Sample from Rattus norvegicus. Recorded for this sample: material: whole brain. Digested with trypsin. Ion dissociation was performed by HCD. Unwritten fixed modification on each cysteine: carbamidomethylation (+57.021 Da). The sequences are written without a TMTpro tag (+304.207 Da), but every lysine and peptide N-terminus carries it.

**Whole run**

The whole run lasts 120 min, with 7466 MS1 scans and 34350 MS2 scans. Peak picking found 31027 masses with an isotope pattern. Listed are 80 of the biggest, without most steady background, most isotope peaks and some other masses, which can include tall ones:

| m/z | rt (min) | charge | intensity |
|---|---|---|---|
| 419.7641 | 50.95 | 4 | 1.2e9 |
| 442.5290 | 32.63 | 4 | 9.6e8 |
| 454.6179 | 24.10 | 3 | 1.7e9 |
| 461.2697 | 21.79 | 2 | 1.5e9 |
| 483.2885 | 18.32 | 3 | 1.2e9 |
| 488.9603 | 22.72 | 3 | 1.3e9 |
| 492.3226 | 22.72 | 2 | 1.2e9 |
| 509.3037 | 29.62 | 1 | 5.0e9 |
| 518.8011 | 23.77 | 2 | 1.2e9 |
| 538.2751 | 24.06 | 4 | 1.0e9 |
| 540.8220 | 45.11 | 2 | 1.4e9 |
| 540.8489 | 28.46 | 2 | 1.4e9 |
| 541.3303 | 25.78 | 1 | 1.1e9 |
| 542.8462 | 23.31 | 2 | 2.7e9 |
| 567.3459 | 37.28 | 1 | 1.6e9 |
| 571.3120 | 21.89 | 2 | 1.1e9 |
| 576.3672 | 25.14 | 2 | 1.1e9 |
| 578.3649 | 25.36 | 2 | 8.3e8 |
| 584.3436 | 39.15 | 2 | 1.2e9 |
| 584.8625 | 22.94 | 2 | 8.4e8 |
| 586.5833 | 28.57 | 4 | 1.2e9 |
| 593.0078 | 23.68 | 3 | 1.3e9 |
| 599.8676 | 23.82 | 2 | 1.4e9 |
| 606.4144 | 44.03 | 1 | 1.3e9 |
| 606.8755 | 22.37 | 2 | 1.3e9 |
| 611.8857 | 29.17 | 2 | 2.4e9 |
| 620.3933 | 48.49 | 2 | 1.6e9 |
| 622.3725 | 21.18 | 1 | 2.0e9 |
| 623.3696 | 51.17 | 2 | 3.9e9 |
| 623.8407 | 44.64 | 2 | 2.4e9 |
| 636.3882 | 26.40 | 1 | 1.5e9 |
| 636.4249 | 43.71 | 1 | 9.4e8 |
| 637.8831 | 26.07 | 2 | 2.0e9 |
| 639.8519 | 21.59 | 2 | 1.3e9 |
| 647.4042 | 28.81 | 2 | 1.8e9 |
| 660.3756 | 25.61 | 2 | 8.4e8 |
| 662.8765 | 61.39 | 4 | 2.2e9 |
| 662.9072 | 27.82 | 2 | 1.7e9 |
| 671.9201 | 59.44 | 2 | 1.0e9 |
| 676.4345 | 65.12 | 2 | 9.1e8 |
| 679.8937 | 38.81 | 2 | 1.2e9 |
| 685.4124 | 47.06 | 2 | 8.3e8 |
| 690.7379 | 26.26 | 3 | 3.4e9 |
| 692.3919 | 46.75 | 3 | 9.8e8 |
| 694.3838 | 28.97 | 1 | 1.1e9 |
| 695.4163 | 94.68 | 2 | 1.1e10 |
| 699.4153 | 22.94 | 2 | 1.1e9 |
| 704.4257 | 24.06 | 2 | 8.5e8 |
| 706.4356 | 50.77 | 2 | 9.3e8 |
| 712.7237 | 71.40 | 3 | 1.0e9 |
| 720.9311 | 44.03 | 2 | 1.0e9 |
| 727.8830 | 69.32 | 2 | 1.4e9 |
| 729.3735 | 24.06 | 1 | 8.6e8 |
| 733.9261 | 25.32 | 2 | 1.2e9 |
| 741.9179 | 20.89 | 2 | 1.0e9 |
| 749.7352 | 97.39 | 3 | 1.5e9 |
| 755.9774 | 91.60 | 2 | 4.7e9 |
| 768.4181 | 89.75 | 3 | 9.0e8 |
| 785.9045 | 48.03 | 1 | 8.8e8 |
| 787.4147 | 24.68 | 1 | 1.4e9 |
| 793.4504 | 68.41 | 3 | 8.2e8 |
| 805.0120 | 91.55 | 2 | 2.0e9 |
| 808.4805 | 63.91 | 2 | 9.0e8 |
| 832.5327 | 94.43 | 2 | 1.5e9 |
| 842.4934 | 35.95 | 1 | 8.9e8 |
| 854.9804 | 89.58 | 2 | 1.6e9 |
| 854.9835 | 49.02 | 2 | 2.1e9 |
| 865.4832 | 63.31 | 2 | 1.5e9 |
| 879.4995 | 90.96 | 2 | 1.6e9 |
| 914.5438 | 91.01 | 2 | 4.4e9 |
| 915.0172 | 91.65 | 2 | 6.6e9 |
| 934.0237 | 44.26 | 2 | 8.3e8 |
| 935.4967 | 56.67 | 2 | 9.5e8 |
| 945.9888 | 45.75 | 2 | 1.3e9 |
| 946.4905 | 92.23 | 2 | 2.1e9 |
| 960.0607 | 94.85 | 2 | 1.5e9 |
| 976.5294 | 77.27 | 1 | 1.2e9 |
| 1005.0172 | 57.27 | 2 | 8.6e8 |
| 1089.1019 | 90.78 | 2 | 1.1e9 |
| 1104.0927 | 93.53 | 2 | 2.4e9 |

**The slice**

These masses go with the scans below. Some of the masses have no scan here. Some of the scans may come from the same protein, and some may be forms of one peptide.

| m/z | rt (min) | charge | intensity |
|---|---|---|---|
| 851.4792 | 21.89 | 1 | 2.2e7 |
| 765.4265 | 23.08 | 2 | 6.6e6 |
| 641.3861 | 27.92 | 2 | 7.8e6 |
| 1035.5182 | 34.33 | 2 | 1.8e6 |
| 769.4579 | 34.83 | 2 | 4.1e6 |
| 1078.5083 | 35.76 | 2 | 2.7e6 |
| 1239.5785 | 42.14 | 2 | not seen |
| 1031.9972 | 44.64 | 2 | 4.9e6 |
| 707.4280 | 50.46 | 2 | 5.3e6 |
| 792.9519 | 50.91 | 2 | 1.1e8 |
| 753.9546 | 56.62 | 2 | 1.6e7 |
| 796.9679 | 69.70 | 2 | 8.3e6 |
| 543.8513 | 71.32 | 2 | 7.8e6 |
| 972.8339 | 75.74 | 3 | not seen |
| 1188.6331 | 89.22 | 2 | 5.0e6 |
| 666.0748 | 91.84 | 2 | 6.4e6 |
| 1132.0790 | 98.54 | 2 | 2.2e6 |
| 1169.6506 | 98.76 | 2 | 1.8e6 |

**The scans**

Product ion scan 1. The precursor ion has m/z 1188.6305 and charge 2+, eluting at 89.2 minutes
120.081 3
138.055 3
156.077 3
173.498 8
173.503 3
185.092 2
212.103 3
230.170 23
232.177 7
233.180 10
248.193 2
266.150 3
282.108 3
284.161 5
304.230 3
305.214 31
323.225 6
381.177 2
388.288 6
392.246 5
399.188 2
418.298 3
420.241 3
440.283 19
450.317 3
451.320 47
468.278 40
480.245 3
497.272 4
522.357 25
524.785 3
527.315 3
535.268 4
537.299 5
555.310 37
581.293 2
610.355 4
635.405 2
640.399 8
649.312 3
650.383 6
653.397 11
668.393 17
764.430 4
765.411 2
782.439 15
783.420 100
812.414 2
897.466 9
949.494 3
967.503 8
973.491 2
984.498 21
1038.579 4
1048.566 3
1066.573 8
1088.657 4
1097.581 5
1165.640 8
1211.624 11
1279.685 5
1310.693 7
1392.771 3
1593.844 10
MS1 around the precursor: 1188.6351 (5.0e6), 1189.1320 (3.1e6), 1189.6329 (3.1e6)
Leading candidate: YSIDPSVVNISDEMAK
Match confidence: 99%
From: Isoform 2 of Sodium bicarbonate cotransporter 3 (Slc4a7, Q9R1N3-2) (or a close relative)
Fragment matches: b4 at 783.420, y1 at 451.320, b1 at 468.278, b2 at 555.310, cleaved tag at 305.214, y2 at 522.357, y6 at 984.498, a1 at 440.283, b3 at 668.393, y4 at 782.439, y3 at 653.397, y8 at 1211.624, y12 at 1593.844, y5 at 897.466, b7 at 1066.573, a3 at 640.399, b8 at 1165.640, b6 at 967.503, y9 at 1310.693, b3-H2O at 650.383, b2-H2O at 537.299, y7 at 1097.581, internal PSV at 284.161, b9 at 1279.685, internal PSVVN at 497.272, y4-H2O at 764.430, internal PSVVNI at 610.355, a7 at 1038.579, b7-H2O at 1048.566, a2 at 527.315, internal PSV-H2O at 266.150, b10 at 1392.771, b6-H2O at 949.494, b4-H2O at 765.411, internal DPSV at 399.188, internal PS at 185.092

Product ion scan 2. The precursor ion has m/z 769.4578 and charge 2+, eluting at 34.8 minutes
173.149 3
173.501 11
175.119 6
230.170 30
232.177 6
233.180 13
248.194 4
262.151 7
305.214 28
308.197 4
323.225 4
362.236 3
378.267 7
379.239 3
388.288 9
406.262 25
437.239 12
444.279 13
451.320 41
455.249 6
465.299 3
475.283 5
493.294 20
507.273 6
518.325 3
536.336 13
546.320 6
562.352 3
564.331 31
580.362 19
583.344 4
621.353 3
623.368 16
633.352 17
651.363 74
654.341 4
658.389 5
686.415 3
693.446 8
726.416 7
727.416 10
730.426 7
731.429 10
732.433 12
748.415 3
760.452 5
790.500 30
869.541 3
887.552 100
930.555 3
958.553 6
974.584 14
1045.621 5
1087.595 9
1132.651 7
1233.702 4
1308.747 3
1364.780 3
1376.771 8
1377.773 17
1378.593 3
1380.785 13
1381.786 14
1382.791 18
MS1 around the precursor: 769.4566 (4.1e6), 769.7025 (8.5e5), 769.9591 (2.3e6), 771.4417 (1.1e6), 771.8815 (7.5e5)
Leading candidate: TSASPPLEK
Match confidence: 99%
From: Nuclear ubiquitous casein and cyclin-dependent kinase substrate 1 (Nucks1, Q9EPJ0)
Fragment matches: y5 at 887.552, b4 at 651.363, y1 at 451.320, b3 at 564.331, y4 at 790.500, cleaved tag at 305.214, b1 at 406.262, b2 at 493.294, y2 at 580.362, b4-H2O at 633.352, a4 at 623.368, y6 at 974.584, a3 at 536.336, y5^2+ at 444.279, internal PPLE at 437.239, b8 at 1087.595, y3 at 693.446, y8 at 1132.651, a1 at 378.267, b3-H2O at 546.320, b7 at 958.553, b2-H2O at 475.283, prec-H2O^2+ at 760.452, y7 at 1045.621, internal PPL at 308.197, a2 at 465.299, y5-H2O at 869.541, b5 at 748.415, y2-H2O at 562.352, a7 at 930.555

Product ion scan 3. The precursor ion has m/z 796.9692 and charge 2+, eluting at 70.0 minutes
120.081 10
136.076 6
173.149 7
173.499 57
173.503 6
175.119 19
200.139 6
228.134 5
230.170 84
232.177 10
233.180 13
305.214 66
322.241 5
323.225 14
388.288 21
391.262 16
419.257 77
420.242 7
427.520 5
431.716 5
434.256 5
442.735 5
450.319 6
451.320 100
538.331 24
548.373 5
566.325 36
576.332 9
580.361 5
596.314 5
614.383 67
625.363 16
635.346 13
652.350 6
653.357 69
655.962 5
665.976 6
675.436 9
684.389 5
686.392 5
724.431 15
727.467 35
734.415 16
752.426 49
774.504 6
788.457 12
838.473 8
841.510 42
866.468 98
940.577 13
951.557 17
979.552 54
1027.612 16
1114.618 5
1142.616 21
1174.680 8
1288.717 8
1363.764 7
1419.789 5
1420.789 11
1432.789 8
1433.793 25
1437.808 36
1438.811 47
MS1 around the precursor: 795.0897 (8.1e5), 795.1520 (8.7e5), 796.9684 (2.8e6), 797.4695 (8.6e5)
Leading candidate: NFSVNLYK
Match confidence: 99%
From: Sorting and assembly machinery component 50 homolog (Samm50, Q6AXV4)
Fragment matches: y1 at 451.320, b5 at 866.468, b1 at 419.257, b3 at 653.357, y2 at 614.383, cleaved tag at 305.214, b6 at 979.552, b4 at 752.426, y4 at 841.510, b2 at 566.325, y3 at 727.467, a2 at 538.331, b7 at 1142.616, a6 at 951.557, a1 at 391.262, b4-H2O at 734.415, a3 at 625.363, y6 at 1027.612, a4 at 724.431, b3-H2O at 635.346, y5 at 940.577, prec-NH3^2+ at 788.457, imm(F) at 120.081, a5 at 838.473, y7 at 1174.680, internal NL-CO at 200.139, imm(Y) at 136.076, a7 at 1114.618, internal NL at 228.134

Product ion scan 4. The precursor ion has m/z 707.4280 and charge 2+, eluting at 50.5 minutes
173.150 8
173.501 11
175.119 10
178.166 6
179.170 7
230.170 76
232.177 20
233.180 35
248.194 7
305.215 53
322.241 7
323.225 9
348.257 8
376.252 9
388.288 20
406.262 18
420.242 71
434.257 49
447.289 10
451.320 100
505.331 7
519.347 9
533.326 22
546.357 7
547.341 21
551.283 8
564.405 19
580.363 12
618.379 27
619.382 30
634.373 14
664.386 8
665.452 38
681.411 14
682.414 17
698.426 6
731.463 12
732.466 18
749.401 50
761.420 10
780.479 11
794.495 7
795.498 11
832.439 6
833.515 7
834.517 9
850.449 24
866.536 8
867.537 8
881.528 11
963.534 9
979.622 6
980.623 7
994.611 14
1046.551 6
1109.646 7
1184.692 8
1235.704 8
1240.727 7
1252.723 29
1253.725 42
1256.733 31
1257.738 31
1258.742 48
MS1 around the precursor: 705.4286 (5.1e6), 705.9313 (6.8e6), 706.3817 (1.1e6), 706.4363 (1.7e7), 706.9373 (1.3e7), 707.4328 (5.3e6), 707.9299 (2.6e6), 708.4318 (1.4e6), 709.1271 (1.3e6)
Leading candidate: DLTDTLK
Match confidence: 95%
From: Leucine rich repeat containing 75A (Lrrc75a, A0ABK0MAP6)
Fragment matches: y1 at 451.320, b1 at 420.242, cleaved tag at 305.215, b4 at 749.401, y3 at 665.452, b5 at 850.449, b2 at 533.326, y2 at 564.405, b3 at 634.373, y6 at 994.611, y4 at 780.479, y5 at 881.528, b6 at 963.534, a2 at 505.331, b5-H2O at 832.439, prec-H2O^2+ at 698.426

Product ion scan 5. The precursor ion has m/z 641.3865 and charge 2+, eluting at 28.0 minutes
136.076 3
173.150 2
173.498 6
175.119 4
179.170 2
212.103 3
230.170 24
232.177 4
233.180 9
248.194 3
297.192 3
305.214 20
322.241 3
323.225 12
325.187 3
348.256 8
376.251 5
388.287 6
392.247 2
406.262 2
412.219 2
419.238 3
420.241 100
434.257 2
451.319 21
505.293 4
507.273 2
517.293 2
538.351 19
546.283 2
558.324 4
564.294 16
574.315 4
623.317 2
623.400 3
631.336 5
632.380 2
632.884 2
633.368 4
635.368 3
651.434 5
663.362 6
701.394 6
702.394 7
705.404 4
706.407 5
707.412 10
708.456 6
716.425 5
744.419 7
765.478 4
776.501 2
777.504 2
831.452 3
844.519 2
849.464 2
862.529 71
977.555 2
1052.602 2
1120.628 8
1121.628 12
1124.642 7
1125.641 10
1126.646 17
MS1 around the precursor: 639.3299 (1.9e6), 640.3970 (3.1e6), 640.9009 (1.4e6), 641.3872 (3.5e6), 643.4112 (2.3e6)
Leading candidate: DPGGLSK
Match confidence: 99%
From: Structural maintenance of chromosomes flexible hinge domain containing 1 (Smchd1, A0A8I6GAU4)
Fragment matches: b1 at 420.241, y6 at 862.529, y1 at 451.319, cleaved tag at 305.214, y2 at 538.351, b5 at 744.419, y4 at 708.456, y3 at 651.434, b4 at 631.336, a5 at 716.425, b3 at 574.315, y5 at 765.478, b6 at 831.452, internal PGG at 212.103, internal PGGL at 325.187, y6-H2O at 844.519, prec-H2O^2+ iso1 at 632.884, internal PGGLS at 412.219, prec-H2O^2+ at 632.380, b2 at 517.293, a1 at 392.247

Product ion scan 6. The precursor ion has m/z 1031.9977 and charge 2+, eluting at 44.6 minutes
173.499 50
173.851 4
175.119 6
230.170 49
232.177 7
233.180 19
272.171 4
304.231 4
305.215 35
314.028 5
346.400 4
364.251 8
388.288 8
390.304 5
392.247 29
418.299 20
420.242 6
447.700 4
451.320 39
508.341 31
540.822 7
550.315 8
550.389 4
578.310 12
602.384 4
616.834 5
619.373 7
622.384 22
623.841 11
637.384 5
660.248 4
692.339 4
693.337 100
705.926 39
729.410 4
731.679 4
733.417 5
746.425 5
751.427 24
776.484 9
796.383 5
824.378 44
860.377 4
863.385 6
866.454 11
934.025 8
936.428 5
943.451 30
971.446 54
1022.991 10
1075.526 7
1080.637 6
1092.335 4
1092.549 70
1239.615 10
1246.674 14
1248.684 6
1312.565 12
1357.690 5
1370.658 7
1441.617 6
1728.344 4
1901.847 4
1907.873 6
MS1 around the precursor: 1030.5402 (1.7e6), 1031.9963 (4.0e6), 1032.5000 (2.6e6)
Leading candidate: SGEDMFPEDENGK
Match confidence: 99%
From: Similar to aldo-keto reductase family 1, member C12 (Predicted) (Akr1c19, A6JLP3)
Fragment matches: b4 at 693.337, y7 at 1092.549, b6 at 971.446, b5 at 824.378, y1 at 451.320, cleaved tag at 305.215, y2 at 508.341, a6 at 943.451, b1 at 392.247, y4 at 751.427, y3 at 622.384, b3 at 578.310, b9 at 1312.565, y5 at 866.454, prec-H2O^2+ at 1022.991, y8 at 1239.615, a3 at 550.315, a1 at 364.251, y7-NH3 at 1075.526, y9 at 1370.658, b10 at 1441.617, y4-H2O at 733.417, a5 at 796.383

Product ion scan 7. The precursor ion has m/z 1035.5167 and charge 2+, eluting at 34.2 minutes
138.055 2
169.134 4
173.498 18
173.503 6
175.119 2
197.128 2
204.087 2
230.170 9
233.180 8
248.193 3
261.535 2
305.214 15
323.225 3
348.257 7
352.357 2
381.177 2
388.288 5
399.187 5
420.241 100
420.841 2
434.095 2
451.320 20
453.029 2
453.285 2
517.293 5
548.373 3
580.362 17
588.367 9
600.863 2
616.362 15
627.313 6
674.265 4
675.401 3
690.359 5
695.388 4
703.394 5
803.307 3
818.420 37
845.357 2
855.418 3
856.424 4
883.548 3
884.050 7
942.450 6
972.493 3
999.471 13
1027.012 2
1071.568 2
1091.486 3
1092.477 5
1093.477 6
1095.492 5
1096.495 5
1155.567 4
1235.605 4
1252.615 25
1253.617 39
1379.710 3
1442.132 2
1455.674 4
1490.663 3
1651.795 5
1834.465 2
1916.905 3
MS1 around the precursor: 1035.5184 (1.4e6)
Leading candidate: DPVSDPGVGSCDEK
Match confidence: 99%
From: SANT and BTB domain regulator of class switch recombination (Sanbr, A1A5R8)
Fragment matches: b1 at 420.241, y9 iso1 at 1253.617, b5 at 818.420, y9 at 1252.615, y1 at 451.320, y2 at 580.362, cleaved tag at 305.214, b3 at 616.362, y6 at 999.471, a3 at 588.367, y5 at 942.450, internal PVSD at 399.187, b2 at 517.293, b4 at 703.394, y3 at 695.388, internal PV-CO at 169.134, y8 at 1155.567, y4 at 855.418, b7 at 972.493, b12 at 1490.663, a4 at 675.401, b8 at 1071.568, prec-NH3^2+ at 1027.012, internal PV at 197.128

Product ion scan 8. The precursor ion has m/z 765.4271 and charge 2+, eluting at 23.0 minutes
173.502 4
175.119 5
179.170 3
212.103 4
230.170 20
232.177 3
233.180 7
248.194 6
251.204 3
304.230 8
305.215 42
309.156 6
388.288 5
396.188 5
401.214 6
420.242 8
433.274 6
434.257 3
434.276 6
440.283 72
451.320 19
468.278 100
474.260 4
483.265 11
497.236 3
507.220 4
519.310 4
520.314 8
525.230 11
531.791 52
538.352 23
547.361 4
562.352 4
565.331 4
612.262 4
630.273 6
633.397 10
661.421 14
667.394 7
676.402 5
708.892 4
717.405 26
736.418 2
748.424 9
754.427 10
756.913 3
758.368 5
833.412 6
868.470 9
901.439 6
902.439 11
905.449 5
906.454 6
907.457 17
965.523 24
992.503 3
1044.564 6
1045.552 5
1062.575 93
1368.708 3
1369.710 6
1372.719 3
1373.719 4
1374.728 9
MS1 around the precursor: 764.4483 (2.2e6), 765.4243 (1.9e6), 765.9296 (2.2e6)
Leading candidate: YPPNSESK
Match confidence: 99%
From: Aldehyde dehydrogenase family 3 member A2 (Aldh3a2, P30839)
Fragment matches: b1 at 468.278, y7 at 1062.575, a1 at 440.283, y7^2+ at 531.791, cleaved tag at 305.215, y6 at 965.523, y2 at 538.352, y1 at 451.320, internal PPNSE at 525.230, y6^2+ at 483.265, y4 at 754.427, y5 at 868.470, y3 at 667.394, internal PPN at 309.156, y7-H2O at 1044.564, internal PPNS at 396.188, y7-NH3 at 1045.552, internal PPNSES at 612.262, b2 at 565.331, y6-H2O^2+ at 474.260, internal PN at 212.103, b6 at 992.503, prec-NH3^2+ at 756.913, y4-H2O at 736.418

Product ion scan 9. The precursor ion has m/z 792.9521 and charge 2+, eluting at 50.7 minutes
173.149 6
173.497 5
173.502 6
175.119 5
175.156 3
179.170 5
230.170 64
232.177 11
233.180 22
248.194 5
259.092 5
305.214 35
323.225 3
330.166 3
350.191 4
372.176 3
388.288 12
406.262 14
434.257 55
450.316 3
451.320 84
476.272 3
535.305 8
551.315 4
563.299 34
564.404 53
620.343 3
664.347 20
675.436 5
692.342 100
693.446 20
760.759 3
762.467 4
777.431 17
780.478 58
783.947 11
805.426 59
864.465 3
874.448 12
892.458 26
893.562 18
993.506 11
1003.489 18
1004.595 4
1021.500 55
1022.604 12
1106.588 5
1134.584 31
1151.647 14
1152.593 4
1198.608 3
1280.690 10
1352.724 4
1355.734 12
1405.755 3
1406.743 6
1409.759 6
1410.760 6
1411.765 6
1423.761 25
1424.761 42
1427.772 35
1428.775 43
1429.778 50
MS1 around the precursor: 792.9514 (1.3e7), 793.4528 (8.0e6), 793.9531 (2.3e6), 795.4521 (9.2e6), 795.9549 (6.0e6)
Leading candidate: EEEISELK
Match confidence: 99%
From: PTPRF interacting protein alpha 4 (Ppfia4, A0A8I5ZQL8)
Fragment matches: b3 at 692.342, y1 at 451.320, b4 at 805.426, y4 at 780.478, b1 at 434.257, b6 at 1021.500, y2 at 564.404, cleaved tag at 305.214, b2 at 563.299, b7 at 1134.584, b5 at 892.458, y3 at 693.446, a3 at 664.347, b6-H2O at 1003.489, y5 at 893.562, a4 at 777.431, a1 at 406.262, y7 at 1151.647, y6 at 1022.604, b5-H2O at 874.448, prec-H2O^2+ at 783.947, a6 at 993.506, a2 at 535.305, a7 at 1106.588, y3-H2O at 675.436, internal EE at 259.092, y4-H2O at 762.467, y6-H2O at 1004.595, a5 at 864.465, internal EIS at 330.166, internal EEI at 372.176

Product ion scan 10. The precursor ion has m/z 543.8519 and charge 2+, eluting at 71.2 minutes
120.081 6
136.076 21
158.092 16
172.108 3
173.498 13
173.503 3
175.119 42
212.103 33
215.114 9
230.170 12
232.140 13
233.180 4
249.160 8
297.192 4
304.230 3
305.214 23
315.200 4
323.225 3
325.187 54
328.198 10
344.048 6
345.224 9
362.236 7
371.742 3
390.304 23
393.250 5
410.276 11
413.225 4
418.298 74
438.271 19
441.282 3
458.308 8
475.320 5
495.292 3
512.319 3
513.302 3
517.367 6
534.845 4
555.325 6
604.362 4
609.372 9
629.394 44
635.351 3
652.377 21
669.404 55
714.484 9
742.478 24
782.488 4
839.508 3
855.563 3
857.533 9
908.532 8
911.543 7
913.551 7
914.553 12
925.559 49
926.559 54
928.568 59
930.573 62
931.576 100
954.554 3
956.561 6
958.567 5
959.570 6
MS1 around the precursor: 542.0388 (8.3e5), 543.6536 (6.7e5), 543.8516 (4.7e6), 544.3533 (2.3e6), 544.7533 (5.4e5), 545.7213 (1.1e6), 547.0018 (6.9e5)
Leading candidate: LPNLLGR
Match confidence: 85%
From: Sorting and assembly machinery component 50 homolog (Samm50, Q6AXV4)
Fragment matches: b1 at 418.298, y6 at 669.404, internal PNL at 325.187, b3 at 629.394, y1 at 175.119, b4 at 742.478, cleaved tag at 305.214, a1 at 390.304, y6-NH3 at 652.377, internal PNLL at 438.271, y1-NH3 at 158.092, y2 at 232.140, y3-NH3 at 328.198, a4 at 714.484, y2-NH3 at 215.114, y3 at 345.224, y4 at 458.308, y5-NH3 at 555.325, prec-H2O^2+ at 534.845, b5 at 855.563, internal PNLLG at 495.292, y4-NH3 at 441.282

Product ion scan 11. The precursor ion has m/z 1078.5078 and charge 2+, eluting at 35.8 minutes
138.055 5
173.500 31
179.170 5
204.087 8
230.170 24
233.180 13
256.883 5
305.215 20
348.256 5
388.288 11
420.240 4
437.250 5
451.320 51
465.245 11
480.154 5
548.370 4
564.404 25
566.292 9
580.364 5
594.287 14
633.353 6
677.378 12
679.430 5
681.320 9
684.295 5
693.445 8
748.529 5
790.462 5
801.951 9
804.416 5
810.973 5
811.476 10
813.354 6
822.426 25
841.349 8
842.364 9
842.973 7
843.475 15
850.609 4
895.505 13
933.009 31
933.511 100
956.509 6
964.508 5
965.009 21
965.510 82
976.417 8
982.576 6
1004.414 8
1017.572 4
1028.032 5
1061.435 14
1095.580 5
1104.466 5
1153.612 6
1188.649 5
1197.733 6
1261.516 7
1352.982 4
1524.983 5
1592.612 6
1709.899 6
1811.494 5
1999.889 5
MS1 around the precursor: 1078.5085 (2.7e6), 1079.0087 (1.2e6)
Leading candidate: CESCYGAESEDIK
Match confidence: 99%
From: Endoplasmic reticulum-Golgi intermediate compartment protein (Ergic3, D3ZU83)
Fragment matches: y1 at 451.320, y2 at 564.404, cleaved tag at 305.215, b2 at 594.287, b6 at 1061.435, y5 at 895.505, b1 at 465.245, b3 at 681.320, a2 at 566.292, b4 at 841.349, b5 at 1004.414, a5 at 976.417, b8 at 1261.516, b11 at 1592.612, a4 at 813.354, a1 at 437.250, y4-H2O at 790.462, y3 at 679.430, y7 at 1095.580

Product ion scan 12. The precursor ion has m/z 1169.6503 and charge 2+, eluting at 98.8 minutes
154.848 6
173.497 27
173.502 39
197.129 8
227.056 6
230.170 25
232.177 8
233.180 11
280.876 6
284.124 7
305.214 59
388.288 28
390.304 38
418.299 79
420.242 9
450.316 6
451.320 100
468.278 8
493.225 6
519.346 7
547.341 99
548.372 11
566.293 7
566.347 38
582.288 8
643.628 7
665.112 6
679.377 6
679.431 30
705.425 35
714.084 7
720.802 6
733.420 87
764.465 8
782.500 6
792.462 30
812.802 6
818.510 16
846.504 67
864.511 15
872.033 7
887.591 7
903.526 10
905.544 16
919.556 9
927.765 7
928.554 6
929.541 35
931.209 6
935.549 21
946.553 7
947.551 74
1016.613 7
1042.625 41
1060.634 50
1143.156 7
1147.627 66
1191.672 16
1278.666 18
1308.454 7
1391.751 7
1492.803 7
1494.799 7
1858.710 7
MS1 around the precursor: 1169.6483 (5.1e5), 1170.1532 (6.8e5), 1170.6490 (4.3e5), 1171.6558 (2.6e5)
Leading candidate: LEWLTLMPDAANLDK
Match confidence: 99%
From: Extended synaptotagmin 2 (Esyt2, A0ABK0L8J3)
Fragment matches: y1 at 451.320, b2 at 547.341, b3 at 733.420, b1 at 418.299, b5 at 947.551, b4 at 846.504, y8 at 1147.627, cleaved tag at 305.214, b6 at 1060.634, b6-H2O at 1042.625, a1 at 390.304, y2 at 566.347, a3 at 705.425, b5-H2O at 929.541, y3 at 679.431, y6 at 935.549, y9 at 1278.666, b7 at 1191.672, a4 at 818.510, y5 at 864.511, a5 at 919.556, internal PDAANL at 582.288, y11 at 1492.803, y10 at 1391.751, a2 at 519.346, internal PDA at 284.124

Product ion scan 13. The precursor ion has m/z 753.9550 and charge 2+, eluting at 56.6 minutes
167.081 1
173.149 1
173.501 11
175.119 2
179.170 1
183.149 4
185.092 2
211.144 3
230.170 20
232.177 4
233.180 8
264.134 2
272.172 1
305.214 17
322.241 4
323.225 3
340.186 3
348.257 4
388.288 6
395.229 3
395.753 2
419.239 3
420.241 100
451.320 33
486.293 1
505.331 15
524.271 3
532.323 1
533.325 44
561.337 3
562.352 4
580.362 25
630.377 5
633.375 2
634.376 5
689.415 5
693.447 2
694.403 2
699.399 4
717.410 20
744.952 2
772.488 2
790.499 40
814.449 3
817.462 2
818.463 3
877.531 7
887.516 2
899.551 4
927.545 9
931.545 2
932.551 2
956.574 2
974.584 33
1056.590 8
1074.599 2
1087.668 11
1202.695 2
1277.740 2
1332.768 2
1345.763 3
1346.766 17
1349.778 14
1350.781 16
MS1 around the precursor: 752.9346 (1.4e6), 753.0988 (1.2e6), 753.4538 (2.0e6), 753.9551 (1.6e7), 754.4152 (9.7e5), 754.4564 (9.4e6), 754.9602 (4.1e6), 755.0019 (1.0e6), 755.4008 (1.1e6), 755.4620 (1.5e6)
Leading candidate: DLPSPIEK
Match confidence: 99%
From: Ig gamma-2C chain C region (P20762)
Fragment matches: b1 at 420.241, b2 at 533.325, y4 at 790.499, y1 at 451.320, y6 at 974.584, y2 at 580.362, b4 at 717.410, cleaved tag at 305.214, a2 at 505.331, y7 at 1087.668, b6 at 927.545, b7 at 1056.590, y5 at 877.531, b3 at 630.377, a4 at 689.415, internal LP-CO at 183.149, y2-H2O at 562.352, a6 at 899.551, b4-H2O at 699.399, internal PIE at 340.186, internal LPSP at 395.229, internal PSPIE at 524.271, internal LP at 211.144, y3 at 693.447, y4^2+ at 395.753, y6-H2O at 956.574, prec-H2O^2+ at 744.952, y4-H2O at 772.488, internal PS at 185.092, internal PS-H2O at 167.081

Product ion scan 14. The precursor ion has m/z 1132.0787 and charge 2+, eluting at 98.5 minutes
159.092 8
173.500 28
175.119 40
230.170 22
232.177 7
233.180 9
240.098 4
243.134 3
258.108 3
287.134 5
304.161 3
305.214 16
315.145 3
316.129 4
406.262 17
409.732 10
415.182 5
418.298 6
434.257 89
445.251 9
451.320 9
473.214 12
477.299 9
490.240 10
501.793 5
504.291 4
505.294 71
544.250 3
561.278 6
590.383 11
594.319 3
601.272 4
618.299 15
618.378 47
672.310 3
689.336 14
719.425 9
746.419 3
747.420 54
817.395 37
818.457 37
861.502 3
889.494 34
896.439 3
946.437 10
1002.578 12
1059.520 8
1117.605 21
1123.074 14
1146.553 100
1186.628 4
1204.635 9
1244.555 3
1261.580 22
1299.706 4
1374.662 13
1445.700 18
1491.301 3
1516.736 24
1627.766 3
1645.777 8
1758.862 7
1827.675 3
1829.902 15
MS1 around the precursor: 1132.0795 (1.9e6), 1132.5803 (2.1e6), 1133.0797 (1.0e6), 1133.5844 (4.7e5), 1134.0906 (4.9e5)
Leading candidate: EALEAALDSLEQAGAWER
Match confidence: 99%
From: RCG21708, isoform CRA_a (Mettl27, A6J0G7)
Fragment matches: y10 at 1146.553, b1 at 434.257, b2 at 505.294, b4 at 747.420, b3 at 618.378, y1 at 175.119, y7 at 817.395, b5 at 818.457, b6 at 889.494, y14 at 1516.736, y11 at 1261.580, b8 at 1117.605, y13 at 1445.700, a1 at 406.262, cleaved tag at 305.214, y5 at 618.299, y17 at 1829.902, prec-H2O^2+ at 1123.074, y6 at 689.336, y12 at 1374.662, y3-NH3 at 473.214, b7 at 1002.578, a3 at 590.383, y8 at 946.437, y3 at 490.240, a2 at 477.299, b9 at 1204.635, a4 at 719.425, y9 at 1059.520, imm(W) at 159.092, y15 at 1645.777, y16 at 1758.862, y4 at 561.278, y2-NH3 at 287.134, b9-H2O at 1186.628, internal WE at 316.129, y5-NH3 at 601.272, b10-H2O at 1299.706, internal EQ-H2O at 240.098, y4-NH3 at 544.250, y15-H2O at 1627.766, a6 at 861.502, y11-NH3 at 1244.555, y6-NH3 at 672.310, internal LE at 243.134, internal GAW at 315.145, y2 at 304.161, internal EQ at 258.108

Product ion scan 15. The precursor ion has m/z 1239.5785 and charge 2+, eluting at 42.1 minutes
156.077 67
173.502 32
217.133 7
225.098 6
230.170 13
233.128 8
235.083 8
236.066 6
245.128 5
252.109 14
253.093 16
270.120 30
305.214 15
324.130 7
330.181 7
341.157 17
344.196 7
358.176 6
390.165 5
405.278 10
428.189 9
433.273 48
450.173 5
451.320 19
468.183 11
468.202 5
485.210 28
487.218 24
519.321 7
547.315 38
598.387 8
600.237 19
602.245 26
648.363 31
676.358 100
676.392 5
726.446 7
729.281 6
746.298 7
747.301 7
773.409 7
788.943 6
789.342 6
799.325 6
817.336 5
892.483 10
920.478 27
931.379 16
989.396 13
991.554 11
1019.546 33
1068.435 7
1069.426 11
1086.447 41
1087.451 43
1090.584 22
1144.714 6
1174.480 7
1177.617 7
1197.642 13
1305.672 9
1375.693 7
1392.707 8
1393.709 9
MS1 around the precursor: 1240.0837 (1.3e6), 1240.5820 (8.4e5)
Leading candidate: QNEPFVASQSPPYEDGSANH
Match confidence: 99%
From: Potassium channel subfamily K member 1 (Kcnk1, Q9Z2T2)
Fragment matches: b3 at 676.358, y1 at 156.077, b1 at 433.273, y10 iso1 at 1087.451, y10 at 1086.447, b2 at 547.315, b6 at 1019.546, a3 at 648.363, y2 at 270.120, y5 at 485.210, b5 at 920.478, internal PPYED at 602.245, internal PPYE at 487.218, b7 at 1090.584, y6 at 600.237, y3 at 341.157, y2-NH3 at 253.093, cleaved tag at 305.214, y2-H2O at 252.109, y9 at 989.396, a6 at 991.554, y5-NH3 at 468.183, y10-NH3 at 1069.426, a5 at 892.483, a1 at 405.278, b9 at 1305.672, y4 at 428.189, b10 iso1 at 1393.709, b10 at 1392.707, b4 at 773.409, internal PF-CO at 217.133, a2 at 519.321, y10-H2O at 1068.435, internal PFV at 344.196, b8 at 1177.617, y3-NH3 at 324.130, y7 at 729.281, internal PPY at 358.176, internal PF at 245.128, internal PYE at 390.165

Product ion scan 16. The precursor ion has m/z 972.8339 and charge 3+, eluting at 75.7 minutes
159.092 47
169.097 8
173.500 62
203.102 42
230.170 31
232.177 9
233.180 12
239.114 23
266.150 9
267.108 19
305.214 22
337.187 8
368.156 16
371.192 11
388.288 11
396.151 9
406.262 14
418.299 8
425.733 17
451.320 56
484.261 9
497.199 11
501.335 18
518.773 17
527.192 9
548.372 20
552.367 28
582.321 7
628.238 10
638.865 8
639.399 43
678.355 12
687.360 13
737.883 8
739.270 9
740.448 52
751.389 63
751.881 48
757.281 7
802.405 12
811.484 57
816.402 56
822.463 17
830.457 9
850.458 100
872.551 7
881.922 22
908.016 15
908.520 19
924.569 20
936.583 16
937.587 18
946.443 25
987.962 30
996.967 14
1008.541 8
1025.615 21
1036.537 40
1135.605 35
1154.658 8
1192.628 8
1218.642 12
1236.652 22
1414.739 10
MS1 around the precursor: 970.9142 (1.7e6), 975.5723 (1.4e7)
Leading candidate: TSSGNVWVTHEEMETLATSTK
Match confidence: 99%
From: PTPRF interacting protein alpha 4 (Ppfia4, A0A8I5ZQL8)
Fragment matches: b6 at 850.458, b5 at 751.389, y5 at 811.484, y1 at 451.320, b12^2+ at 816.402, y4 at 740.448, b11^2+ at 751.881, imm(W) at 159.092, y3 at 639.399, b7 at 1036.537, b8 at 1135.605, b15-H2O^2+ at 987.962, y2 at 552.367, b14^2+ at 946.443, internal TH at 239.114, cleaved tag at 305.214, b9 at 1236.652, b13^2+ at 881.922, y7 at 1025.615, y6 at 924.569, internal HE at 267.108, a6 at 822.463, internal THE at 368.156, b1 at 406.262, b15^2+ at 996.967, b10^2+ at 687.360, b10-H2O^2+ at 678.355, b9-H2O at 1218.642, internal THEE at 497.199, y10 at 1414.739, internal HEE at 396.151, internal HEEM at 527.192, a7 at 1008.541, y8 at 1154.658

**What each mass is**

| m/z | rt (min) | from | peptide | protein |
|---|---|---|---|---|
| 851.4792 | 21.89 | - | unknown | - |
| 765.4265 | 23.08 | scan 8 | YPPNSESK | Aldh3a2 |
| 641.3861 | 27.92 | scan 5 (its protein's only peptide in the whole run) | DPGGLSK | Smchd1 (rests on one peptide) |
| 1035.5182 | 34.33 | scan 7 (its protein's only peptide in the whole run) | DPVSDPGVGSCDEK | Sanbr (rests on one peptide) |
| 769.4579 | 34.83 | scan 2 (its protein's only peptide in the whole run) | TSASPPLEK | Nucks1 (rests on one peptide) |
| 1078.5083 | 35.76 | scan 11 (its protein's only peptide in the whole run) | CESCYGAESEDIK | Ergic3 (rests on one peptide) |
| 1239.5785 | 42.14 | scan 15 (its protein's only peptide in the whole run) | QNEPFVASQSPPYEDGSANH | Kcnk1 (rests on one peptide) |
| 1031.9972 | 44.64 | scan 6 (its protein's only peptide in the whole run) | SGEDMFPEDENGK | Akr1c19 (rests on one peptide) |
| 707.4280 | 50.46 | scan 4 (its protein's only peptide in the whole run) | DLTDTLK | Lrrc75a (rests on one peptide) |
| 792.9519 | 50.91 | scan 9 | EEEISELK | Ppfia4 |
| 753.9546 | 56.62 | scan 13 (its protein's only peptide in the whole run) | DLPSPIEK | Ig gamma-2C chain C region (P20762) (rests on one peptide) |
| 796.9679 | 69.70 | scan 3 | NFSVNLYK | Samm50 |
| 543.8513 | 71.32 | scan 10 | LPNLLGR | Samm50 |
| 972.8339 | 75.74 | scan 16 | TSSGNVWVTHEEMETLATSTK | Ppfia4 |
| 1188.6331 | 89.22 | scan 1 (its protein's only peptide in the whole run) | YSIDPSVVNISDEMAK | Slc4a7 (or a close relative) (rests on one peptide) |
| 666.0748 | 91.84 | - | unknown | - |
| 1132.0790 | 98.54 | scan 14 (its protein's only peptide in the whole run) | EALEAALDSLEQAGAWER | Mettl27 (rests on one peptide) |
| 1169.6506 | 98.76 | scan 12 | LEWLTLMPDAANLDK | Esyt2 |

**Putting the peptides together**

- Scans 3 and 10: 2 peptides of Sorting and assembly machinery component 50 homolog (Samm50, Q6AXV4). These scans cover residues 149-155 and 187-194 of its 469 residues.
- Scans 9 and 16: 2 peptides of PTPRF interacting protein alpha 4 (Ppfia4, A0A8I5ZQL8). These scans cover residues 98-105 and 907-927 of its 1188 residues.